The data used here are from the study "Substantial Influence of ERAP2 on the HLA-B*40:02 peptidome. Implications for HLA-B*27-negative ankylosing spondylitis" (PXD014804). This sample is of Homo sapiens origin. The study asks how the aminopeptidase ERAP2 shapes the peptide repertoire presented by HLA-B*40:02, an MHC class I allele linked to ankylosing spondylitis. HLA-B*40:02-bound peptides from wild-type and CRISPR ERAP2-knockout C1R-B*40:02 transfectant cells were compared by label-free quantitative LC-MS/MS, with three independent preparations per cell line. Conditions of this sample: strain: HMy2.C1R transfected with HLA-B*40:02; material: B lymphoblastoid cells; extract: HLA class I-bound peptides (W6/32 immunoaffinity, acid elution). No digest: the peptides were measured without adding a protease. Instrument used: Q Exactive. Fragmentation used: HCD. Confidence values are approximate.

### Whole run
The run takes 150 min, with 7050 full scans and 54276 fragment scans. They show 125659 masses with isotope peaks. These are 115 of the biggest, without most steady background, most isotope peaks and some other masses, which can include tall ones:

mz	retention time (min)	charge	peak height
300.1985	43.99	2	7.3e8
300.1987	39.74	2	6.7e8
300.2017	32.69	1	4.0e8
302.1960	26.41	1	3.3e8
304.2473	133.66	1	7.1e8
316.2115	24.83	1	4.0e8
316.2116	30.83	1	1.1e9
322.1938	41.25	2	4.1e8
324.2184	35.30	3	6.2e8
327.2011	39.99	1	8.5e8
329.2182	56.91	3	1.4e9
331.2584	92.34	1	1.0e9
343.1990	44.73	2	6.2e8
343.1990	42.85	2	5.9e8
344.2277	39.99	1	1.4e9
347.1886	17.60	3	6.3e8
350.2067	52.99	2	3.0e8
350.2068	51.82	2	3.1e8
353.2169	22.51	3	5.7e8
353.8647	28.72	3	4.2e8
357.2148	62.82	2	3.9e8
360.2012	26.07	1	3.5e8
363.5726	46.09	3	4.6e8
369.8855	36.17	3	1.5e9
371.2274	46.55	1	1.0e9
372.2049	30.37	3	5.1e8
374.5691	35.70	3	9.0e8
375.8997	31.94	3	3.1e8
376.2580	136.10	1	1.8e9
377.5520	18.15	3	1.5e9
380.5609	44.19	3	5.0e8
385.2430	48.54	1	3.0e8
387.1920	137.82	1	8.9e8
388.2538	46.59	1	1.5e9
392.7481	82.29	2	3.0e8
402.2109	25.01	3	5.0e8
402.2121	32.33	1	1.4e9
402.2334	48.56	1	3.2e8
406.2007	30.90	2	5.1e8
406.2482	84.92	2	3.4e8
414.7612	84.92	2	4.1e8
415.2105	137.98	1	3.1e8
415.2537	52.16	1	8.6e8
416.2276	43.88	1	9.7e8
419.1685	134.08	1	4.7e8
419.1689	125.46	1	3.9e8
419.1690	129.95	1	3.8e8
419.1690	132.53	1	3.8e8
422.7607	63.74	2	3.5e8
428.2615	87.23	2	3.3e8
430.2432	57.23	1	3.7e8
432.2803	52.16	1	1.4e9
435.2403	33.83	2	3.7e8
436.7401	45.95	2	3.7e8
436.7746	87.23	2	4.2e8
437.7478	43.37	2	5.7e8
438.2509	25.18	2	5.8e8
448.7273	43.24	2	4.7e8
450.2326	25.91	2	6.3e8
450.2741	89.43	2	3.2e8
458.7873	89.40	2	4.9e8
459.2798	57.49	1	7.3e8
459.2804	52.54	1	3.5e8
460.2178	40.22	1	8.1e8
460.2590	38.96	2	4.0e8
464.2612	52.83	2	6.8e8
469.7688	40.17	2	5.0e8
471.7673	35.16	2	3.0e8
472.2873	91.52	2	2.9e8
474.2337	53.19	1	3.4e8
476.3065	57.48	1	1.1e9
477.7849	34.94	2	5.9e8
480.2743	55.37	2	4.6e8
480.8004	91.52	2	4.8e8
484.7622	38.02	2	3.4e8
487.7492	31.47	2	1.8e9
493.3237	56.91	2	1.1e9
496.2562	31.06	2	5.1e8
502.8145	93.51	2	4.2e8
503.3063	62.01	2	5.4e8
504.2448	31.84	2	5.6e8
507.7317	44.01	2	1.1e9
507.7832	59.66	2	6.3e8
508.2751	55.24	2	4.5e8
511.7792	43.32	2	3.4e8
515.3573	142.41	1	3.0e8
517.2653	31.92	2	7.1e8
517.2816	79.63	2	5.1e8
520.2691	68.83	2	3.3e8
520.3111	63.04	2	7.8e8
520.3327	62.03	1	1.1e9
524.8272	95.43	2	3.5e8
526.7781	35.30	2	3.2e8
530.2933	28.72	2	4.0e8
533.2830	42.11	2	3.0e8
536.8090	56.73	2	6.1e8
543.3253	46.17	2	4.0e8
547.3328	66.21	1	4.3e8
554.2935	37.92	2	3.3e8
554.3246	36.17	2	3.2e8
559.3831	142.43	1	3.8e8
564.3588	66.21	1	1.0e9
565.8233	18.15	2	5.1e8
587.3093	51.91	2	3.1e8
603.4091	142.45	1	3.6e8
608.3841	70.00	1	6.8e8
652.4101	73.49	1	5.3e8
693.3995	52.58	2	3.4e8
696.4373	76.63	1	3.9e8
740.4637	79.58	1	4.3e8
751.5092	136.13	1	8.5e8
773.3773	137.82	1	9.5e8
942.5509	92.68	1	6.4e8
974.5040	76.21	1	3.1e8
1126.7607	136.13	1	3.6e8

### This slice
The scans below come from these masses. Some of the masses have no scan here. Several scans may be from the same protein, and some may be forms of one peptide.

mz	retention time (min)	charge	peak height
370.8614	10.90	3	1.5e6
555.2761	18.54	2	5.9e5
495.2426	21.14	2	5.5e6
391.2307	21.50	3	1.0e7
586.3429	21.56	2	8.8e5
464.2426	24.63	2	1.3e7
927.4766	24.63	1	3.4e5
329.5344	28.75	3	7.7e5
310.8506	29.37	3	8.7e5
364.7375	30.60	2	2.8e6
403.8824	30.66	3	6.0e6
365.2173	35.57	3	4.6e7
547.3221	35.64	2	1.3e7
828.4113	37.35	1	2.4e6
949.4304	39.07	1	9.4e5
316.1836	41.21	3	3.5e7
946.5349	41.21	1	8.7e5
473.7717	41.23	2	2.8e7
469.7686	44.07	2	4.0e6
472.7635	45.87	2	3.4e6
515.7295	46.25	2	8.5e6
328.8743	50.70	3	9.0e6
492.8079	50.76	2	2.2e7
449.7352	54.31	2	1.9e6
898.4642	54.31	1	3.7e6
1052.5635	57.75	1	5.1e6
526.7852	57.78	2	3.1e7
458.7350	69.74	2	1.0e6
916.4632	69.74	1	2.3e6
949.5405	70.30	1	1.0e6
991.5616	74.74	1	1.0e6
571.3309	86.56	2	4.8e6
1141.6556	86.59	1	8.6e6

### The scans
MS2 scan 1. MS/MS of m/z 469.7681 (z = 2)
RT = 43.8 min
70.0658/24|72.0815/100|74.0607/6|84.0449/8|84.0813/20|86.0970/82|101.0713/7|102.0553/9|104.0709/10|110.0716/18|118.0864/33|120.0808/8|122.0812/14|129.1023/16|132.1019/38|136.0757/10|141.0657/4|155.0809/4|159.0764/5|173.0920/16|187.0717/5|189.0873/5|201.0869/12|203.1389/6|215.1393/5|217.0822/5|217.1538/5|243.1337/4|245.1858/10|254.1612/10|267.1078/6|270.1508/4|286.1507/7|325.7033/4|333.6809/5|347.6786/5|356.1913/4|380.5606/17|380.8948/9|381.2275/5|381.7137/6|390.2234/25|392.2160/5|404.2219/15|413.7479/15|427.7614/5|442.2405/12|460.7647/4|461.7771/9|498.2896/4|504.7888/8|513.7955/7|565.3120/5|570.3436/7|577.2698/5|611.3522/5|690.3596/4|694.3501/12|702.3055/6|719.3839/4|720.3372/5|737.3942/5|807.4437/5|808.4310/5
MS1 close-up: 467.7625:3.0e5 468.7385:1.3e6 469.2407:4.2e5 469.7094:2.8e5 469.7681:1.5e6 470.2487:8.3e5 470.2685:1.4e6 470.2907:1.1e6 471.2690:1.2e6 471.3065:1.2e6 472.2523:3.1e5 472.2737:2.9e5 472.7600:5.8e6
Peak annotations: 72.0815 -> imm(V); 84.0449 -> imm(E-H2O); 84.0813 -> imm(K-NH3); 86.0970 -> imm(L/I); 102.0553 -> imm(E); 110.0716 -> imm(H); 132.1019 -> y1; 245.1858 -> y2; 267.1078 -> b2; 347.6786 -> b6 2+; 404.2219 -> b7 2+; 460.7647 -> parent-H2O 2+; 565.3120 -> b5; 694.3501 -> b6; 807.4437 -> b7
Putative peptide: HEKAVELL - probable

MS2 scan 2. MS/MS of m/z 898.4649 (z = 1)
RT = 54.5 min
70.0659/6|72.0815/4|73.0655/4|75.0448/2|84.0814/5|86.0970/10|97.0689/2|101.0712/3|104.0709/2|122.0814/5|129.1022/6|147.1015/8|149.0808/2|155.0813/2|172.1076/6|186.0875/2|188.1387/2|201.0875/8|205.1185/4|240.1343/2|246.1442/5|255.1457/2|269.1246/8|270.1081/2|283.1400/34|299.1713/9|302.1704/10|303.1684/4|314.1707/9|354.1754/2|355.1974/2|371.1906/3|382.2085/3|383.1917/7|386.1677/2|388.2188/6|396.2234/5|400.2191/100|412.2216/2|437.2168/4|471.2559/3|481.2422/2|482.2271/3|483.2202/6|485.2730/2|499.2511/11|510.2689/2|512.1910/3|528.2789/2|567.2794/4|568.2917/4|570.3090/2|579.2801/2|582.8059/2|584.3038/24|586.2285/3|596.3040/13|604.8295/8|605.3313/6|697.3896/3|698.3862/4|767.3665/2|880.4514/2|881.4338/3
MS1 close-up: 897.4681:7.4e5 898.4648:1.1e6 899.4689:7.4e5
Peak annotations: 70.0659 -> imm(P); 86.0970 -> imm(L/I); 101.0712 -> imm(Q); 155.0813 -> int(PG); 186.0875 -> int(GQ); 201.0875 -> b2; 246.1442 -> y2; 269.1246 -> int(PGN); 283.1400 -> int(GQP); 299.1713 -> int(LGQ); 303.1684 -> y3; 314.1707 -> b3; 371.1906 -> b4; 382.2085 -> y4-H2O; 383.1917 -> y4-NH3; 396.2234 -> int(LGQP); 400.2191 -> y4; 471.2559 -> a5; 481.2422 -> b5-H2O; 482.2271 -> b5-NH3; 499.2511 -> b5; 528.2789 -> y5; 579.2801 -> b6-NH3; 596.3040 -> b6; 698.3862 -> y7; 767.3665 -> b8; 880.4514 -> parent-H2O; 881.4338 -> parent-NH3
Putative peptide: AELGQPGNL - confident

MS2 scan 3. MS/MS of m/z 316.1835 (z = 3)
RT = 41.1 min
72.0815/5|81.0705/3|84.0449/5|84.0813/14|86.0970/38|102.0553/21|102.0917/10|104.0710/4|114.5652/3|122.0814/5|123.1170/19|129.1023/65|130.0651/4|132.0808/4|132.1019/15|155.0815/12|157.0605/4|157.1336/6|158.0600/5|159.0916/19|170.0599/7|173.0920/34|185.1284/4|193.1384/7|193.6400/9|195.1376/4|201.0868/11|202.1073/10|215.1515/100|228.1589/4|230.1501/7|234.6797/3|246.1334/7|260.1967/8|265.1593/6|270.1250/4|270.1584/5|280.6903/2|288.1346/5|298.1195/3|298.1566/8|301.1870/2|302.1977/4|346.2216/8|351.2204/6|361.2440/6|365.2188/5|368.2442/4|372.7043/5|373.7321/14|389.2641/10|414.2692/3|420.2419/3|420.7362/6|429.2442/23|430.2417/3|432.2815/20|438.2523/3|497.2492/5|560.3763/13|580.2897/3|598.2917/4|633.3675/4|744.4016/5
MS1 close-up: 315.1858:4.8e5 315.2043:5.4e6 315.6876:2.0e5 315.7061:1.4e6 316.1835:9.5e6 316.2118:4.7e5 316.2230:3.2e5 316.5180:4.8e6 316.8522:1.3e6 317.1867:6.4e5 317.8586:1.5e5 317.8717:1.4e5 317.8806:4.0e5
Peak annotations: 84.0449 -> imm(E-H2O); 84.0813 -> imm(K-NH3); 86.0970 -> imm(L/I); 102.0553 -> imm(E); 132.1019 -> y1; 159.0916 -> imm(W); 173.0920 -> a2; 201.0868 -> b2; 260.1967 -> y2; 280.6903 -> y5 2+; 301.1870 -> int(KAT); 361.2440 -> y3; 365.2188 -> y6-NH3 2+; 373.7321 -> y6 2+; 414.2692 -> y4-H2O; 429.2442 -> y7-H2O 2+; 432.2815 -> y4; 438.2523 -> y7 2+; 497.2492 -> b4-H2O; 560.3763 -> y5
Putative peptide: AEWKATKL - confident

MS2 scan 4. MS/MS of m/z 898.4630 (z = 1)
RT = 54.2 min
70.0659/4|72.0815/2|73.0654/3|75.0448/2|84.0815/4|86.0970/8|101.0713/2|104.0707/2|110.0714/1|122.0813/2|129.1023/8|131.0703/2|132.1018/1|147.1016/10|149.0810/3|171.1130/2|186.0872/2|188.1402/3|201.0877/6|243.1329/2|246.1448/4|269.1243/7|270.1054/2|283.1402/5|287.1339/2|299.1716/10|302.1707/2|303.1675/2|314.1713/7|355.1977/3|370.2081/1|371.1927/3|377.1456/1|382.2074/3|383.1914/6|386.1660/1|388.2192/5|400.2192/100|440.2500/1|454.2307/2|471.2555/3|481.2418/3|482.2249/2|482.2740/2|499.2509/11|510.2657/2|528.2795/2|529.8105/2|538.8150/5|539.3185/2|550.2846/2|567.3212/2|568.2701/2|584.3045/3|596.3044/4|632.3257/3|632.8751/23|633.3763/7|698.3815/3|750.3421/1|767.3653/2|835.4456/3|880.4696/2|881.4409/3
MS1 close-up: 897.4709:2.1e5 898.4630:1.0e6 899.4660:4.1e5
The same precursor as scan 2 and at about the same time. The peaks in common include that scan's b5, b6, b8, y2, y3, y4, y5 and y7.
Peak annotations: 70.0659 -> imm(P); 86.0970 -> imm(L/I); 101.0713 -> imm(Q); 132.1018 -> y1; 171.1130 -> int(LG); 186.0872 -> int(GQ); 201.0877 -> b2; 243.1329 -> int(EL); 246.1448 -> y2; 269.1243 -> int(PGN); 283.1402 -> int(GQP); 299.1716 -> int(LGQ); 303.1675 -> y3; 314.1713 -> b3; 371.1927 -> b4; 382.2074 -> y4-H2O; 383.1914 -> y4-NH3; 400.2192 -> y4; 471.2555 -> a5; 481.2418 -> b5-H2O; 482.2249 -> b5-NH3; 499.2509 -> b5; 528.2795 -> y5; 568.2701 -> y6-NH3; 596.3044 -> b6; 698.3815 -> y7; 750.3421 -> b8-NH3; 767.3653 -> b8; 881.4409 -> parent-NH3
Putative peptide: AELGQPGNL - confident

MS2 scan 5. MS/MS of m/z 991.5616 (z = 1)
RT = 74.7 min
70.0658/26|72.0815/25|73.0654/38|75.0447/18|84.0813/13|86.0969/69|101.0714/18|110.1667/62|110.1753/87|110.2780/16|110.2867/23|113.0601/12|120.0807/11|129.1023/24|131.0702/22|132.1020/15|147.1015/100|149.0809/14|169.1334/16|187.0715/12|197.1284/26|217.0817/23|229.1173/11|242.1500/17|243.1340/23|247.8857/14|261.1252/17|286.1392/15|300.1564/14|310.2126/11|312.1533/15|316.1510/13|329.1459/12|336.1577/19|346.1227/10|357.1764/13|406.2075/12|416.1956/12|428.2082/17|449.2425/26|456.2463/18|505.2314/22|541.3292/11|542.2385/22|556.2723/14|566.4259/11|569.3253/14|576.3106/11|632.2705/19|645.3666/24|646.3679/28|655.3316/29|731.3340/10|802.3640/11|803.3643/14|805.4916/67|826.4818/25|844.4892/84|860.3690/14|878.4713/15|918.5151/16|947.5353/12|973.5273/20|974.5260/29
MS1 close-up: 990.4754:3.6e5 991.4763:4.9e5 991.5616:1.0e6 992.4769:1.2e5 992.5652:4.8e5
Peak annotations: 72.0815 -> imm(V); 86.0969 -> imm(L/I); 120.0807 -> imm(F); 187.0715 -> b2; 286.1392 -> b3; 456.2463 -> b5; 569.3253 -> b6; 576.3106 -> y5-NH3; 805.4916 -> y7; 826.4818 -> b8; 974.5260 -> parent-NH3
Putative peptide: GEVLGITRF - confident

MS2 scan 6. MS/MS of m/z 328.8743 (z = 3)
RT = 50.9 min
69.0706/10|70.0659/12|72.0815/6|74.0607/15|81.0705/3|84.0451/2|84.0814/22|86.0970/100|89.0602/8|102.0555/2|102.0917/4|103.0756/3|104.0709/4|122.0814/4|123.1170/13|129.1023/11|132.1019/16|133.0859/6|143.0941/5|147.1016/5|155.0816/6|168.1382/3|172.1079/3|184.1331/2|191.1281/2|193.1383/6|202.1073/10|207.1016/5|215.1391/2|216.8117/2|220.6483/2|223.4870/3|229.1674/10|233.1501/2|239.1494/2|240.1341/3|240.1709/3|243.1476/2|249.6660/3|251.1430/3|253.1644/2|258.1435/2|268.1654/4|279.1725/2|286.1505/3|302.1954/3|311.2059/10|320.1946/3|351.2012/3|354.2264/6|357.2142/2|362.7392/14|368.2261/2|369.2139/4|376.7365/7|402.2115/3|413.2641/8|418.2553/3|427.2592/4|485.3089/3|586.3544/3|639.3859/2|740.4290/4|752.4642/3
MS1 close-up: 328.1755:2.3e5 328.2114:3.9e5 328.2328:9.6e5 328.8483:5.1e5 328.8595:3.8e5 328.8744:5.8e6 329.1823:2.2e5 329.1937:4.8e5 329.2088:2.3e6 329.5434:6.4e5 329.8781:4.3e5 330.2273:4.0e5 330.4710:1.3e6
Peak annotations: 70.0659 -> imm(P); 72.0815 -> imm(V); 74.0607 -> imm(T); 84.0451 -> imm(E-H2O); 84.0814 -> imm(K-NH3); 86.0970 -> imm(L/I); 102.0555 -> imm(E); 132.1019 -> y1; 155.0816 -> int(PG); 215.1391 -> y2-H2O; 233.1501 -> y2; 240.1341 -> b2-H2O; 258.1435 -> b2; 268.1654 -> int(PGI); 320.1946 -> b6 2+; 357.2142 -> int(EKV); 368.2261 -> b3-H2O; 369.2139 -> b3-NH3; 376.7365 -> b7 2+; 418.2553 -> b8-H2O 2+; 427.2592 -> b8 2+; 485.3089 -> b4; 639.3859 -> b6; 752.4642 -> b7
Putative peptide: KEKVPGITI - confident

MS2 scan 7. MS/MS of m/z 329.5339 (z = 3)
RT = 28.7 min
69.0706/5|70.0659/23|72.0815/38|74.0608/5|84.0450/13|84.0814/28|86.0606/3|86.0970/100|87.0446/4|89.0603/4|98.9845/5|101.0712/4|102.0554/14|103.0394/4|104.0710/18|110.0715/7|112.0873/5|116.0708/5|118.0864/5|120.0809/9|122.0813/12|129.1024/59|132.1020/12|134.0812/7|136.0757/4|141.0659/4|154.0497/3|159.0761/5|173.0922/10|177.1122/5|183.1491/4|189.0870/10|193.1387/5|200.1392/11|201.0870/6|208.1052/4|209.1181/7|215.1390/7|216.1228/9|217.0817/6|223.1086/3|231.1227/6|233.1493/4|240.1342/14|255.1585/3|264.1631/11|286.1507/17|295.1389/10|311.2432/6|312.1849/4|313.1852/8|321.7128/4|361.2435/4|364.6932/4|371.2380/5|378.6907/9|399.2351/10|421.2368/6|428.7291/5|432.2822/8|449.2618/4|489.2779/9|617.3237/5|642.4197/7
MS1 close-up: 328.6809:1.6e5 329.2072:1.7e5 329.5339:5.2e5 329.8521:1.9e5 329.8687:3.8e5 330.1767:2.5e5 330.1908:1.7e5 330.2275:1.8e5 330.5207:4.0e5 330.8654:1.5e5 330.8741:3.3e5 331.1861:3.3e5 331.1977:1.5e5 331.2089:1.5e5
Peak annotations: 70.0659 -> imm(P); 74.0608 -> imm(T); 84.0450 -> imm(E-H2O); 84.0814 -> imm(K-NH3); 86.0970 -> imm(L/I); 102.0554 -> imm(E); 132.1020 -> y1; 173.0922 -> b3 2+; 189.0870 -> a2; 215.1390 -> y2-H2O; 217.0817 -> b2; 233.1493 -> y2; 321.7128 -> y6 2+; 361.2435 -> y3; 432.2822 -> y4; 642.4197 -> y6
Putative peptide: SEKPIAKTL - confident

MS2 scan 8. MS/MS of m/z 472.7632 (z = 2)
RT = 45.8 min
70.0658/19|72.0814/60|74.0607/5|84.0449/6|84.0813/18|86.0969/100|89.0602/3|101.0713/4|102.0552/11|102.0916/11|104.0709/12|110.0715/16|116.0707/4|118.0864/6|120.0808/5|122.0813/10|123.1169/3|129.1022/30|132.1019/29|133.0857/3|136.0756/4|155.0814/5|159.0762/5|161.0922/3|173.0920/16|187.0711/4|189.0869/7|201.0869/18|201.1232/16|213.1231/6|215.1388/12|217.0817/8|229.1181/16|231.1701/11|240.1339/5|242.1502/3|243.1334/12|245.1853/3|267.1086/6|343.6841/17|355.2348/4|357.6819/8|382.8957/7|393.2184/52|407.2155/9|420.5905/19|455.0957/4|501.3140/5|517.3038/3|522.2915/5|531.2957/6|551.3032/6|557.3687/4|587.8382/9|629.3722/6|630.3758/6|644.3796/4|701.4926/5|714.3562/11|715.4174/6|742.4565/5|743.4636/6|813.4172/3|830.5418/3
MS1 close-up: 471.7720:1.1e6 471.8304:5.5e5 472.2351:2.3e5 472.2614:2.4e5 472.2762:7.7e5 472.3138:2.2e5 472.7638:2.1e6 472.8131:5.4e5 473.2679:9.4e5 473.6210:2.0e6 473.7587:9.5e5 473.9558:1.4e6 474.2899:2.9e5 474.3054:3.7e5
Peak annotations: 72.0814 -> imm(V); 84.0449 -> imm(E-H2O); 84.0813 -> imm(K-NH3); 86.0969 -> imm(L/I); 102.0552 -> imm(E); 110.0715 -> imm(H); 132.1019 -> y1; 136.0756 -> imm(Y); 231.1701 -> y2; 267.1086 -> b2; 357.6819 -> b6 2+; 407.2155 -> b7 2+; 714.3562 -> b6; 813.4172 -> b7
Putative peptide: HEKYGVVI - unlikely; alternatively KGDHLYVL - unlikely
Different peptides fit this precursor.

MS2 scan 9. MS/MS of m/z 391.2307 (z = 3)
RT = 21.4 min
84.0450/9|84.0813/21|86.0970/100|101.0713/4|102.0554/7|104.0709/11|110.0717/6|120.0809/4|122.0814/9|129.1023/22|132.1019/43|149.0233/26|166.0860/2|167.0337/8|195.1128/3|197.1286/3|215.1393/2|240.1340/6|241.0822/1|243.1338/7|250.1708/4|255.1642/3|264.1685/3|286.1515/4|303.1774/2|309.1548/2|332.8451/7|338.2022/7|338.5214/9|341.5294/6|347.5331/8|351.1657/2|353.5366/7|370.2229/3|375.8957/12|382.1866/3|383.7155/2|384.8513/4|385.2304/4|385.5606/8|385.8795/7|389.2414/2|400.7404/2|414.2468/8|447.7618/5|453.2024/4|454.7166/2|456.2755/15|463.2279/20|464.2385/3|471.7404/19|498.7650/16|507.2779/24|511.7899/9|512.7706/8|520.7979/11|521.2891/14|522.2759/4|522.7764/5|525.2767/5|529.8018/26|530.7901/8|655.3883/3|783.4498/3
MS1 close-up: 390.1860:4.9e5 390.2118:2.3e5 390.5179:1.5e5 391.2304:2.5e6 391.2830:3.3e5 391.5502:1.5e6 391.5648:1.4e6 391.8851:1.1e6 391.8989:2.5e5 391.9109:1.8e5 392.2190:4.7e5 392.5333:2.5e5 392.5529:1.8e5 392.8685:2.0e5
Peak annotations: 84.0450 -> imm(E-H2O); 84.0813 -> imm(K-NH3); 86.0970 -> imm(L/I); 101.0713 -> imm(Q); 102.0554 -> imm(E); 132.1019 -> y1; 243.1338 -> y2-H2O; 255.1642 -> b4-H2O 2+; 264.1685 -> b4 2+; 286.1515 -> b2; 383.7155 -> b6-NH3 2+; 385.2304 -> parent-H2O 3+; 385.5606 -> parent-NH3 3+; 389.2414 -> y3; 414.2468 -> b3; 447.7618 -> b7-NH3 2+; 456.2755 -> b7 2+; 511.7899 -> b8-H2O 2+; 520.7979 -> b8 2+; 655.3883 -> b5; 783.4498 -> b6
Putative peptide: REKLQQKEL - confident

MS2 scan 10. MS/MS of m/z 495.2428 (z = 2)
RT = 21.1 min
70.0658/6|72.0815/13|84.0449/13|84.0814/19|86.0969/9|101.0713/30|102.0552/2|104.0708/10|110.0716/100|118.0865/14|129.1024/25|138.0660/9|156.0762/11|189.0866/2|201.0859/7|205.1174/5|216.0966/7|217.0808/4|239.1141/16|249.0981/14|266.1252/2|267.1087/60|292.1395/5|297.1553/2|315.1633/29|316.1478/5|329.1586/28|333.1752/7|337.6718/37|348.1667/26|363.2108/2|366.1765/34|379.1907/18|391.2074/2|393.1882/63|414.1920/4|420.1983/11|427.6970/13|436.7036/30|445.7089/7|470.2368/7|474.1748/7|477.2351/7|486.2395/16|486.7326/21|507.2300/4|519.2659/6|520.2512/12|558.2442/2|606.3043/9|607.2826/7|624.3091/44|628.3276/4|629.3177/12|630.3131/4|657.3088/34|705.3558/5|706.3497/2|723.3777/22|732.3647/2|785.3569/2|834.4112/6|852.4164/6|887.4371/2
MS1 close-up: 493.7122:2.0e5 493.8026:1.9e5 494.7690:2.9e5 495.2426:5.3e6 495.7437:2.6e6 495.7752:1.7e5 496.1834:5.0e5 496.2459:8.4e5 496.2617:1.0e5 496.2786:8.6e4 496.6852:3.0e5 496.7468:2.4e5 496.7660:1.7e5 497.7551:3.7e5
Peak annotations: 70.0658 -> imm(P); 72.0815 -> imm(V); 84.0449 -> imm(E-H2O); 101.0713 -> imm(Q); 102.0552 -> imm(E); 110.0716 -> imm(H); 118.0865 -> y1; 205.1174 -> y2; 216.0966 -> int(QS); 239.1141 -> a2; 249.0981 -> b2-H2O; 266.1252 -> int(HQ); 267.1087 -> b2; 292.1395 -> int(PGH); 315.1633 -> y3-H2O; 316.1478 -> y3-NH3; 329.1586 -> b6 2+; 333.1752 -> y3; 348.1667 -> b3-H2O; 366.1765 -> b3; 391.2074 -> int(VPGH); 393.1882 -> b7 2+; 420.1983 -> int(PGHQ); 427.6970 -> b8-H2O 2+; 436.7036 -> b8 2+; 470.2368 -> y4; 486.2395 -> parent-H2O 2+; 486.7326 -> parent-NH3 2+; 507.2300 -> int(PGHQS); 520.2512 -> b5; 606.3043 -> y6-H2O; 607.2826 -> y6-NH3; 624.3091 -> y6; 629.3177 -> a6; 657.3088 -> b6; 706.3497 -> y7-NH3; 723.3777 -> y7; 834.4112 -> y8-H2O; 852.4164 -> y8
Putative peptide: HEVPGHQSV - confident

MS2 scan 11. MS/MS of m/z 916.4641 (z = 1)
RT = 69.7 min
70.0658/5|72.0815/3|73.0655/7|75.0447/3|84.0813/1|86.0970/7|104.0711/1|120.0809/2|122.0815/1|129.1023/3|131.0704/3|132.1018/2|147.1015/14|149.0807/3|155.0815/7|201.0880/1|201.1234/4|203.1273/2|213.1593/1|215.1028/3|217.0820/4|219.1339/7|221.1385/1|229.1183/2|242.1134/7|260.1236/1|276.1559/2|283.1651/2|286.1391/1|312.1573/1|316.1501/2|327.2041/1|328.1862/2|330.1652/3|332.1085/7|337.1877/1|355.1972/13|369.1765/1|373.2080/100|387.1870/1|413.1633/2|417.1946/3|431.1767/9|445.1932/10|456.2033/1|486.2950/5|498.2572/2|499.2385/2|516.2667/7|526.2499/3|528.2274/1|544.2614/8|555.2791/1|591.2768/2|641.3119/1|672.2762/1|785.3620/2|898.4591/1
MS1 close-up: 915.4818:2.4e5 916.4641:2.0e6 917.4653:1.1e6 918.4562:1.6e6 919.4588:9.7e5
Peak annotations: 70.0658 -> imm(P); 72.0815 -> imm(V); 86.0970 -> imm(L/I); 132.1018 -> y1; 155.0815 -> int(PG); 201.1234 -> y2-H2O; 215.1028 -> b2; 217.0820 -> int(DT); 219.1339 -> y2; 229.1183 -> int(DL); 242.1134 -> int(PGS); 276.1559 -> y3; 312.1573 -> int(TDL-H2O); 316.1501 -> b3; 330.1652 -> int(TDL); 332.1085 -> int(DTD); 355.1972 -> y4-H2O; 373.2080 -> y4; 413.1633 -> b4-H2O; 431.1767 -> b4; 445.1932 -> int(DTDL); 486.2950 -> y5; 516.2667 -> a5; 526.2499 -> b5-H2O; 544.2614 -> b5; 641.3119 -> b6; 785.3620 -> b8; 898.4591 -> parent-H2O
Putative peptide: VDTDLPGSL - confident

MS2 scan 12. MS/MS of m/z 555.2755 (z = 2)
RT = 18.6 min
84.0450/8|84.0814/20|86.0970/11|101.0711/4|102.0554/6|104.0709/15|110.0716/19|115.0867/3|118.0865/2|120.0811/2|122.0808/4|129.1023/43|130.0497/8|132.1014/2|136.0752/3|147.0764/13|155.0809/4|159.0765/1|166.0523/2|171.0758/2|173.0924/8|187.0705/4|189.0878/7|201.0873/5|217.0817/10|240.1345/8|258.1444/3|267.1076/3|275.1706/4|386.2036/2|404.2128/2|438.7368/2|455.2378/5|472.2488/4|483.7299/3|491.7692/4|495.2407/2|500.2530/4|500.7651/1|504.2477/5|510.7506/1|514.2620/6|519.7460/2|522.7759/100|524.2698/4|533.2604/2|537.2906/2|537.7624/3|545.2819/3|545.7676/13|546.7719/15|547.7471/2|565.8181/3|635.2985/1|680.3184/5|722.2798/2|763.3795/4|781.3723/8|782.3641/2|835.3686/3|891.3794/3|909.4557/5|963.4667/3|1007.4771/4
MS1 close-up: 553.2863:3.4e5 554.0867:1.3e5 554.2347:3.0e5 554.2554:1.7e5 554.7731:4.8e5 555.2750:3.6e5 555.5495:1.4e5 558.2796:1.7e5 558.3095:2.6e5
Peak annotations: 84.0450 -> imm(E-H2O); 84.0814 -> imm(K-NH3); 101.0711 -> imm(Q); 102.0554 -> imm(E); 120.0811 -> imm(F); 130.0497 -> y1-NH3; 147.0764 -> y1; 173.0924 -> a2; 201.0873 -> b2; 258.1444 -> y2-NH3; 275.1706 -> y2; 386.2036 -> y3-H2O; 404.2128 -> y3; 455.2378 -> y7 2+; 510.7506 -> y8-H2O 2+; 533.2604 -> y4; 546.7719 -> parent-NH3 2+; 680.3184 -> y5; 781.3723 -> y6; 835.3686 -> b7; 909.4557 -> y7; 963.4667 -> b8
Putative peptide: AEKTFEEKQ - confident

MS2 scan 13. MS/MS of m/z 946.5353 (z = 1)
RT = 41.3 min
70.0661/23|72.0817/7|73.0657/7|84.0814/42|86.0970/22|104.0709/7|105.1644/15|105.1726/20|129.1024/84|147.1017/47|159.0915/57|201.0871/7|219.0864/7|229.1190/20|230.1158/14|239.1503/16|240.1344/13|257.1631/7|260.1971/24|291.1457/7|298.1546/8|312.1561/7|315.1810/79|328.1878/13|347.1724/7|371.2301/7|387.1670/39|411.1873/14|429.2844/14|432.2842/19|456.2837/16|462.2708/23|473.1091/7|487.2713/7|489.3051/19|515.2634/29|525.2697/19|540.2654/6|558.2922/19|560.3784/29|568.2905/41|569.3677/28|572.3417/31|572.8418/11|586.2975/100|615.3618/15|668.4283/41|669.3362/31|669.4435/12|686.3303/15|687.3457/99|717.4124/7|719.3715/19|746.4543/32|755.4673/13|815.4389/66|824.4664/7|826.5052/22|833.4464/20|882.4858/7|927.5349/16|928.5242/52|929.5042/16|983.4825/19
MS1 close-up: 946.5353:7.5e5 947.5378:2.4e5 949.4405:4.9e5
The same neutral mass as scan 3, at another charge and at about the same time. The peaks in common include that scan's b2, y2, y4 and y5.
Peak annotations: 84.0814 -> imm(K-NH3); 86.0970 -> imm(L/I); 159.0915 -> imm(W); 201.0871 -> b2; 260.1971 -> y2; 315.1810 -> int(WK); 387.1670 -> b3; 429.2844 -> int(KATK); 432.2842 -> y4; 515.2634 -> b4; 560.3784 -> y5; 568.2905 -> b5-H2O; 586.2975 -> b5; 669.3362 -> b6-H2O; 687.3457 -> b6; 746.4543 -> y6; 815.4389 -> b7; 928.5242 -> parent-H2O; 929.5042 -> parent-NH3
Putative peptide: AEWKATKL - confident

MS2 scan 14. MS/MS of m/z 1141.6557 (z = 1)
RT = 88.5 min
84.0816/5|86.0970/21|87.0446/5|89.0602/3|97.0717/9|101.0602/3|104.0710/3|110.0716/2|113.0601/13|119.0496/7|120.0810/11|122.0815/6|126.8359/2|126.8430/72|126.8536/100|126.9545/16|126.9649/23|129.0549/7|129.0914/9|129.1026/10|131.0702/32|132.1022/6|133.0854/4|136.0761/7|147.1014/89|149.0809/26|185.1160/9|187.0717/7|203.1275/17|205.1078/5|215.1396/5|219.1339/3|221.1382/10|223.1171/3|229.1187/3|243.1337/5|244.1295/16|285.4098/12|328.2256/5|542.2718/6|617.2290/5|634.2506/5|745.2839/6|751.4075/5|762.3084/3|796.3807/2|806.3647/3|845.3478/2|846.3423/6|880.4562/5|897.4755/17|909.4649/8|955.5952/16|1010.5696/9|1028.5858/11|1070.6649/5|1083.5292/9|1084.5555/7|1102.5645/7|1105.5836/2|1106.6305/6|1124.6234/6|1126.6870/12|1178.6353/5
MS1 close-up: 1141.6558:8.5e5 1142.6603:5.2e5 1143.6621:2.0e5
Peak annotations: 86.0970 -> imm(L/I); 132.1022 -> y1; 187.0717 -> b2; 542.2718 -> b5; 751.4075 -> b7-NH3; 880.4562 -> b8-NH3; 897.4755 -> b8; 955.5952 -> y8; 1010.5696 -> b9; 1124.6234 -> parent-NH3
Putative peptide: GEAQRLIEIL - probable

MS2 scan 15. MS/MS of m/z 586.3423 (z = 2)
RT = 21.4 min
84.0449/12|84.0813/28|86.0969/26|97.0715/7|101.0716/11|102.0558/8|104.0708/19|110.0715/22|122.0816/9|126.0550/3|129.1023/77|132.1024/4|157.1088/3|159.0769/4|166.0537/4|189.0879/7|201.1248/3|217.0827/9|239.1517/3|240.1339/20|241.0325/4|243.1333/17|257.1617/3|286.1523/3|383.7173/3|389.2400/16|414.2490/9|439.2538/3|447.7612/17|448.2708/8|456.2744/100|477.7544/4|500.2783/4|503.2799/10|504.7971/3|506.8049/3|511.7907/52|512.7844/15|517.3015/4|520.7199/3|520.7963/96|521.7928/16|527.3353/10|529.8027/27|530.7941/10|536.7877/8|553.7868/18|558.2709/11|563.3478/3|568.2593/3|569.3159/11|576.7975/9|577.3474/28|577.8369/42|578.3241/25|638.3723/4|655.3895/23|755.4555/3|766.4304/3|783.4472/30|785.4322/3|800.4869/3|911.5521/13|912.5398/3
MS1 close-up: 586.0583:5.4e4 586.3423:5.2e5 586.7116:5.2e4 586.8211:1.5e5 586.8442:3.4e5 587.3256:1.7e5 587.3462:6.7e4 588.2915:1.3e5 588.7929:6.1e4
The same neutral mass as scan 9, at another charge and at about the same time. Recurring here: that scan's b2, b3, b5, b6, b7 2+, b8 2+, y1 and y3.
Peak annotations: 84.0449 -> imm(E-H2O); 84.0813 -> imm(K-NH3); 86.0969 -> imm(L/I); 101.0716 -> imm(Q); 102.0558 -> imm(E); 132.1024 -> y1; 243.1333 -> y2-H2O; 257.1617 -> int(QK); 286.1523 -> b2; 383.7173 -> b6-NH3 2+; 389.2400 -> y3; 414.2490 -> b3; 447.7612 -> b7-NH3 2+; 456.2744 -> b7 2+; 500.2783 -> y4-NH3; 511.7907 -> b8-H2O 2+; 517.3015 -> y4; 520.7963 -> b8 2+; 527.3353 -> b4; 577.3474 -> parent-H2O 2+; 577.8369 -> parent-NH3 2+; 638.3723 -> b5-NH3; 655.3895 -> b5; 755.4555 -> a6; 766.4304 -> b6-NH3; 783.4472 -> b6; 911.5521 -> b7
Putative peptide: REKLQQKEL - confident

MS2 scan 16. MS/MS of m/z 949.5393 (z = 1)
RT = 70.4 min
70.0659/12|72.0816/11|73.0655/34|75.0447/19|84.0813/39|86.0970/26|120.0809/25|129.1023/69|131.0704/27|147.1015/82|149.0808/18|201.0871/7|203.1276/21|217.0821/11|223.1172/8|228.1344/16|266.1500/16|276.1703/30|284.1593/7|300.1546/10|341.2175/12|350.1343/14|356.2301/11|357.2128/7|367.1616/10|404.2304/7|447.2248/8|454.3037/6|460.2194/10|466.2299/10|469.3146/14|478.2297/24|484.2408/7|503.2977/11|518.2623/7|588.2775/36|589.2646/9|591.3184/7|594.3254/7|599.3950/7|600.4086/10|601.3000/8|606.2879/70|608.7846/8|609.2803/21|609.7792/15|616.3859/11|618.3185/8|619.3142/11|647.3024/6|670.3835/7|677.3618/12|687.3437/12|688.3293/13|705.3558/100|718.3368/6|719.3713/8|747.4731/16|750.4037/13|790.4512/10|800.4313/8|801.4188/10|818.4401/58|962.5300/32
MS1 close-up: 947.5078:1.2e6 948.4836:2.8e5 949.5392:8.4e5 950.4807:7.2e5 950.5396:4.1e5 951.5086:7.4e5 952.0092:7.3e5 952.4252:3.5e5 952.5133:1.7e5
Peak annotations: 72.0816 -> imm(V); 84.0813 -> imm(K-NH3); 86.0970 -> imm(L/I); 120.0809 -> imm(F); 341.2175 -> int(QVL); 350.1343 -> b3; 356.2301 -> int(KQV); 404.2304 -> int(FKQ); 454.3037 -> y4-H2O; 460.2194 -> b4-H2O; 469.3146 -> int(KQVL); 478.2297 -> b4; 503.2977 -> int(FKQV); 588.2775 -> b5-H2O; 589.2646 -> b5-NH3; 600.4086 -> y5; 606.2879 -> b5; 677.3618 -> a6; 687.3437 -> b6-H2O; 688.3293 -> b6-NH3; 705.3558 -> b6; 747.4731 -> y6; 800.4313 -> b7-H2O; 801.4188 -> b7-NH3; 818.4401 -> b7
Putative peptide: SDFKQVLL - confident

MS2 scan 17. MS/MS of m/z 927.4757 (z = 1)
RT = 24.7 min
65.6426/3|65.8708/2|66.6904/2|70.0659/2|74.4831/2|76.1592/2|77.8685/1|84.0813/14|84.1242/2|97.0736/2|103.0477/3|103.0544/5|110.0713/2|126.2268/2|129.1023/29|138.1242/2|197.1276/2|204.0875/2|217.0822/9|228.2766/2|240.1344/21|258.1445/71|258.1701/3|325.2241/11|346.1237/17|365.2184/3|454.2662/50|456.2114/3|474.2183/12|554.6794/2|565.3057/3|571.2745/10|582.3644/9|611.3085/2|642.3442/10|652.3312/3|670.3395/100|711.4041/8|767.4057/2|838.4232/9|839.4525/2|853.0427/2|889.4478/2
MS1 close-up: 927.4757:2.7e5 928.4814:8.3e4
Peak annotations: 70.0659 -> imm(P); 84.0813 -> imm(K-NH3); 197.1276 -> int(PV); 217.0822 -> b2; 240.1344 -> y3-H2O; 258.1445 -> y3; 325.2241 -> int(KPV); 346.1237 -> b3; 365.2184 -> int(PVPA); 454.2662 -> y5; 456.2114 -> b4-H2O; 474.2183 -> b4; 571.2745 -> b5; 582.3644 -> y6; 642.3442 -> a6; 652.3312 -> b6-H2O; 670.3395 -> b6; 711.4041 -> y7; 767.4057 -> b7; 838.4232 -> b8
Putative peptide: SEEKPVPAA - confident

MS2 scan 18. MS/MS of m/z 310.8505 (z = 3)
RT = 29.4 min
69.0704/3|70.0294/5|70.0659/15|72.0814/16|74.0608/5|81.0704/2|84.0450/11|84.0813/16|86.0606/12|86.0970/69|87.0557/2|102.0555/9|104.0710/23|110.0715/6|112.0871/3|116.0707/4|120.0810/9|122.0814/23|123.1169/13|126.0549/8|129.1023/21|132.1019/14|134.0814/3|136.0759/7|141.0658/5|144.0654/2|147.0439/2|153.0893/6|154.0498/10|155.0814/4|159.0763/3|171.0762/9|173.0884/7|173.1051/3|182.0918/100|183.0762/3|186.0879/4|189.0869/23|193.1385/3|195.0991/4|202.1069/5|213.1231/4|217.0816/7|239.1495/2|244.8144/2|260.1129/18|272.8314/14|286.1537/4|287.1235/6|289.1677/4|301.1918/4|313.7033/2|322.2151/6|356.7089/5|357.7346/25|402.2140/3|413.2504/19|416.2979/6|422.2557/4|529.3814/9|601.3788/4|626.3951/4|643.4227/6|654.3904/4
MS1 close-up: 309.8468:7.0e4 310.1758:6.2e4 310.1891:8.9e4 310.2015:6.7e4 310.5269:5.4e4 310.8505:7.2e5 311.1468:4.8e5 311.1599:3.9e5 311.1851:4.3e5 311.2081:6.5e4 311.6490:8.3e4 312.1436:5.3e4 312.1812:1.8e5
Peak annotations: 84.0450 -> imm(E-H2O); 84.0813 -> imm(K-NH3); 86.0970 -> imm(L/I); 87.0557 -> imm(N); 102.0555 -> imm(E); 112.0871 -> imm(R-NH3); 132.1019 -> y1; 189.0869 -> a2; 217.0816 -> b2; 313.7033 -> y5-NH3 2+; 322.2151 -> y5 2+; 357.7346 -> y6 2+; 413.2504 -> y7-H2O 2+; 416.2979 -> y3; 422.2557 -> y7 2+; 529.3814 -> y4; 626.3951 -> y5-NH3; 643.4227 -> y5
Putative peptide: SEANIRKL - confident

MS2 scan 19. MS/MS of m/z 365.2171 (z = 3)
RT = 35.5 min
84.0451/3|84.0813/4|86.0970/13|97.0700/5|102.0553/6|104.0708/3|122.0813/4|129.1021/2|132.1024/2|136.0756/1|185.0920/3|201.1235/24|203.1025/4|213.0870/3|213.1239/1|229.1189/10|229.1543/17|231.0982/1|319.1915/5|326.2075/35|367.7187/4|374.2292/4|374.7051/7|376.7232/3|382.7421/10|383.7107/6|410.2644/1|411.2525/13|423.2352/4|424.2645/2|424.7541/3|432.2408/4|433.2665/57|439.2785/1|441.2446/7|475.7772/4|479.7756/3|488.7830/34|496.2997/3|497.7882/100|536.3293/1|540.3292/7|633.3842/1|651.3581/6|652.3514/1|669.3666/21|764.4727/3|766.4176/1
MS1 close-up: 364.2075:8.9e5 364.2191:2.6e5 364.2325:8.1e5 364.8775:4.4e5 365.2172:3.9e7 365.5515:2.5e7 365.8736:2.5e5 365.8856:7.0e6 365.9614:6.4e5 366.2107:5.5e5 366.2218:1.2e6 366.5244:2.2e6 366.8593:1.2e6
Peak annotations: 84.0451 -> imm(E-H2O); 84.0813 -> imm(K-NH3); 86.0970 -> imm(L/I); 102.0553 -> imm(E); 132.1024 -> y1; 201.1235 -> a2; 203.1025 -> int(ET-CO); 213.0870 -> int(ET-H2O); 229.1189 -> b2; 229.1543 -> y2; 231.0982 -> int(ET); 326.2075 -> y3; 374.2292 -> y7-NH3 2+; 382.7421 -> y7 2+; 424.2645 -> y8-H2O 2+; 424.7541 -> y8-NH3 2+; 433.2665 -> y8 2+; 439.2785 -> int(PRGK); 488.7830 -> y9-H2O 2+; 497.7882 -> y9 2+; 536.3293 -> int(PRGKP); 633.3842 -> int(PRGKPP); 764.4727 -> y7
Putative peptide: VETPRGKPPL - confident

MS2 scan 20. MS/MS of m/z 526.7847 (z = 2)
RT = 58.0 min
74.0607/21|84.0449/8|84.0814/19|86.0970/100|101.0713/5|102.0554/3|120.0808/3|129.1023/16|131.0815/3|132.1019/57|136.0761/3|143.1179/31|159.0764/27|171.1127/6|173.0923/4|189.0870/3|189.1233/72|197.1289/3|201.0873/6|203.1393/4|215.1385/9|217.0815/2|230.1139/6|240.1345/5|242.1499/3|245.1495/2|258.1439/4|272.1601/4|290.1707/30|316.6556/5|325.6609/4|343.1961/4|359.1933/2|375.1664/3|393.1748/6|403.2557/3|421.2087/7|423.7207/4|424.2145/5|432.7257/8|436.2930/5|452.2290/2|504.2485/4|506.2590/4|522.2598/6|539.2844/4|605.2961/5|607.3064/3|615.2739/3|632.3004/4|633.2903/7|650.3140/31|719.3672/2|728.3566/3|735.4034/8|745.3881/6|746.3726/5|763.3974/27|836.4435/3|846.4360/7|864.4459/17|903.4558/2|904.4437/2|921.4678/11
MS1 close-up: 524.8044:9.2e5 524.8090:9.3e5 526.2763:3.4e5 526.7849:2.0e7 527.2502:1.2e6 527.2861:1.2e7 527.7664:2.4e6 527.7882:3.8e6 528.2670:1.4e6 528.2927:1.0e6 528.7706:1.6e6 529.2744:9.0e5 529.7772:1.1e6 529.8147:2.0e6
Peak annotations: 74.0607 -> imm(T); 84.0449 -> imm(Q-NH3); 86.0970 -> imm(L/I); 101.0713 -> a1; 120.0808 -> imm(F); 131.0815 -> int(TG-CO); 132.1019 -> y1; 159.0764 -> int(TG); 171.1127 -> y2-H2O; 173.0923 -> int(AT); 189.1233 -> y2; 197.1289 -> int(TL-H2O); 215.1385 -> int(TL); 272.1601 -> y3-H2O; 290.1707 -> y3; 403.2557 -> y4; 421.2087 -> int(ATTF); 632.3004 -> b6-H2O; 633.2903 -> b6-NH3; 650.3140 -> b6; 735.4034 -> a7; 745.3881 -> b7-H2O; 746.3726 -> b7-NH3; 763.3974 -> b7; 846.4360 -> b8-H2O; 864.4459 -> b8; 903.4558 -> b9-H2O; 904.4437 -> b9-NH3; 921.4678 -> b9
Putative peptide: QATTFTLTGL - probable

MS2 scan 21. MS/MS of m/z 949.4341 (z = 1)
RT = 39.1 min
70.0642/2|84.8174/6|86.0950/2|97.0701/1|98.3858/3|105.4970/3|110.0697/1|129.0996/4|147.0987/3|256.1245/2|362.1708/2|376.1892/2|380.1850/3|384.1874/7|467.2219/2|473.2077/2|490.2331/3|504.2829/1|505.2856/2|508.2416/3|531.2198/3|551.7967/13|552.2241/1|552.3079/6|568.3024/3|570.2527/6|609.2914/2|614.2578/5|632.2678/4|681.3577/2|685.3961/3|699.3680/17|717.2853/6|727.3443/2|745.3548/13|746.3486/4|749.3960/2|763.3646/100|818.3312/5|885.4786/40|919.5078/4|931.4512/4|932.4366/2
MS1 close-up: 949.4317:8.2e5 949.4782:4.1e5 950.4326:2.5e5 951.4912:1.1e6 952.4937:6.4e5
Peak annotations: 70.0642 -> imm(P); 86.0950 -> imm(L/I); 362.1708 -> y3-H2O; 380.1850 -> y3; 384.1874 -> int(PGTQ); 490.2331 -> y4-H2O; 508.2416 -> y4; 531.2198 -> int(PGTQM[Oxidation]); 570.2527 -> b6; 609.2914 -> y5; 632.2678 -> int(PGTQM[Oxidation]T); 699.3680 -> y7-CH4SO; 717.2853 -> b7; 745.3548 -> y7-H2O; 763.3646 -> y7; 818.3312 -> b8
Putative peptide: GEPGTQM[Oxidation]TL - confident

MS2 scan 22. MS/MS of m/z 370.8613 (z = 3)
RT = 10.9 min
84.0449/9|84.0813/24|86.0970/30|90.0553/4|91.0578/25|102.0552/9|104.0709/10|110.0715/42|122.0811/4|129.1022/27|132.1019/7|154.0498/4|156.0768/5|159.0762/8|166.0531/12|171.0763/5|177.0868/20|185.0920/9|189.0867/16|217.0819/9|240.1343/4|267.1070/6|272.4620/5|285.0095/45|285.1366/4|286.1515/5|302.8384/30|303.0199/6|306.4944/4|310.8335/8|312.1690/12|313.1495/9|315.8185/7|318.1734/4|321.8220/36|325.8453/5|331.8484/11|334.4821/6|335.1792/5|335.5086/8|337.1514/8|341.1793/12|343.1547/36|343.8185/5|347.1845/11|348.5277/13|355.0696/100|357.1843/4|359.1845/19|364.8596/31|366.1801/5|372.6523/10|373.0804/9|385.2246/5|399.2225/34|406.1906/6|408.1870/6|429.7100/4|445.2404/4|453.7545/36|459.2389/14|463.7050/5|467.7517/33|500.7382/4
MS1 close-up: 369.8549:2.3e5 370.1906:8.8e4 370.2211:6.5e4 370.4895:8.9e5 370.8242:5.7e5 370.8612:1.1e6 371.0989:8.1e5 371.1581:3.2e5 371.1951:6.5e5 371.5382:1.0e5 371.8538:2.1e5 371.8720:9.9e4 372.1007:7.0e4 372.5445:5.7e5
Peak annotations: 84.0449 -> imm(E-H2O); 86.0970 -> imm(L/I); 90.0553 -> y1; 102.0552 -> imm(E); 110.0715 -> imm(H); 159.0762 -> y2-H2O; 177.0868 -> y2; 286.1515 -> b2; 357.1843 -> b3; 364.8596 -> parent-H2O 3+; 399.2225 -> b7 2+; 459.2389 -> b8-NH3 2+; 467.7517 -> b8 2+
Putative peptide: REALRGNHSA - possible

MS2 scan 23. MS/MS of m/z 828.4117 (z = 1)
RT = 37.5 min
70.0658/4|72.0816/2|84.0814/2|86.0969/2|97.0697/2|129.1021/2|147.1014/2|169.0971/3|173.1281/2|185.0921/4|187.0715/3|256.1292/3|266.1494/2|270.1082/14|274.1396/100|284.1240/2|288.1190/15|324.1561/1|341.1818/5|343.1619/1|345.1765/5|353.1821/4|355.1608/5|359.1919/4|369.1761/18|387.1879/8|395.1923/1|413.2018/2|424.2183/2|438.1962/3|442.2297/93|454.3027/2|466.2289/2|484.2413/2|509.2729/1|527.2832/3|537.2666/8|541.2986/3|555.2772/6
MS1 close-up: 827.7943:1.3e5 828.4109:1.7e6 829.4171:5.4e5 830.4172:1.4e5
Peak annotations: 70.0658 -> imm(P); 72.0816 -> imm(V); 169.0971 -> int(PA); 185.0921 -> int(PS); 187.0715 -> b2; 256.1292 -> y3-H2O; 266.1494 -> int(PAP); 274.1396 -> y3; 288.1190 -> b3; 345.1765 -> y4; 353.1821 -> int(PAPS); 359.1919 -> a4; 369.1761 -> b4-H2O; 387.1879 -> b4; 424.2183 -> y5-H2O; 442.2297 -> y5; 466.2289 -> b5-H2O; 484.2413 -> b5; 527.2832 -> a6; 537.2666 -> b6-H2O; 541.2986 -> y6; 555.2772 -> b6
Putative peptide: GETVPAPSA - confident

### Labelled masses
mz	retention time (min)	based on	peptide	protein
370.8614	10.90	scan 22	REALRGNHSA (uncertain)	ABI3, if the peptide is right
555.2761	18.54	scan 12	AEKTFEEKQ	NCL
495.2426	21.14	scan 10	HEVPGHQSV	CPSF2
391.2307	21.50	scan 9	REKLQQKEL	HMMR
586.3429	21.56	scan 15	REKLQQKEL	HMMR
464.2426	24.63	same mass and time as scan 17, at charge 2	SEEKPVPAA	JPT1
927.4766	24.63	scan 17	SEEKPVPAA	JPT1
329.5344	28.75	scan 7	SEKPIAKTL	ZNF318
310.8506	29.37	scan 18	SEANIRKL	NSF
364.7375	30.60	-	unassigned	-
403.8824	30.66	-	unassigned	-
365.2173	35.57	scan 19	VETPRGKPPL	HMOX1
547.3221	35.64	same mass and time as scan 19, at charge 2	VETPRGKPPL	HMOX1
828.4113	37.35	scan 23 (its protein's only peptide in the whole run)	GETVPAPSA	DPH3 (rests on one peptide)
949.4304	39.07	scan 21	GEPGTQM[Oxidation]TL	POLR3A
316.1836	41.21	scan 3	AEWKATKL	PDCL3
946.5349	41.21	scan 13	AEWKATKL	PDCL3
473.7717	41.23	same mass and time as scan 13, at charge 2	AEWKATKL	PDCL3
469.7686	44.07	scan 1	HEKAVELL	LIN7A (or a close relative)
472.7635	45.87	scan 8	HEKYGVVI (only a guess)	DOCK4, if the peptide is right
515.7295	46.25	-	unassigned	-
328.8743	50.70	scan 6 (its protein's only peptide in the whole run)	KEKVPGITI	CDKAL1 (rests on one peptide)
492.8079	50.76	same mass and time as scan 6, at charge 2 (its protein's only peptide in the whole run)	KEKVPGITI	CDKAL1 (rests on one peptide)
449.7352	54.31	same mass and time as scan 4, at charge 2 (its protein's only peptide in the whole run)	AELGQPGNL	MT-CO1 (rests on one peptide)
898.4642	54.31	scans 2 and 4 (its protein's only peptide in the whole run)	AELGQPGNL	MT-CO1 (rests on one peptide)
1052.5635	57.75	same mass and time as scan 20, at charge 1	QATTFTLTGL	-
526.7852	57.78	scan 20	QATTFTLTGL	-
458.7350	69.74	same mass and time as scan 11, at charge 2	VDTDLPGSL	JPT1
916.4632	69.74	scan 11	VDTDLPGSL	JPT1
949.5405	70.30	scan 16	SDFKQVLL	CPSF2
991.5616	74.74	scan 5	GEVLGITRF	POLR3A
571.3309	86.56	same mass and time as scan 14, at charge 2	GEAQRLIEIL	RRBP1
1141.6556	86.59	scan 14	GEAQRLIEIL	RRBP1

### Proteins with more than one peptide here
- Scans 5 and 21: 2 peptides of DNA-directed RNA polymerase III subunit RPC1 (POLR3A, O14802). These scans cover residues 1042-1050 and 1298-1306 of its 1390 residues.
- Scans 10 and 16: 2 peptides of Cleavage and polyadenylation specificity factor subunit 2 (CPSF2, Q9P2I0). These scans cover residues 706-714 and 722-729 of its 782 residues.
- Scans 11 and 17: 2 peptides of Jupiter microtubule associated homolog 1 (JPT1, Q9UK76). These scans cover residues 108-116 and 119-127 of its 154 residues.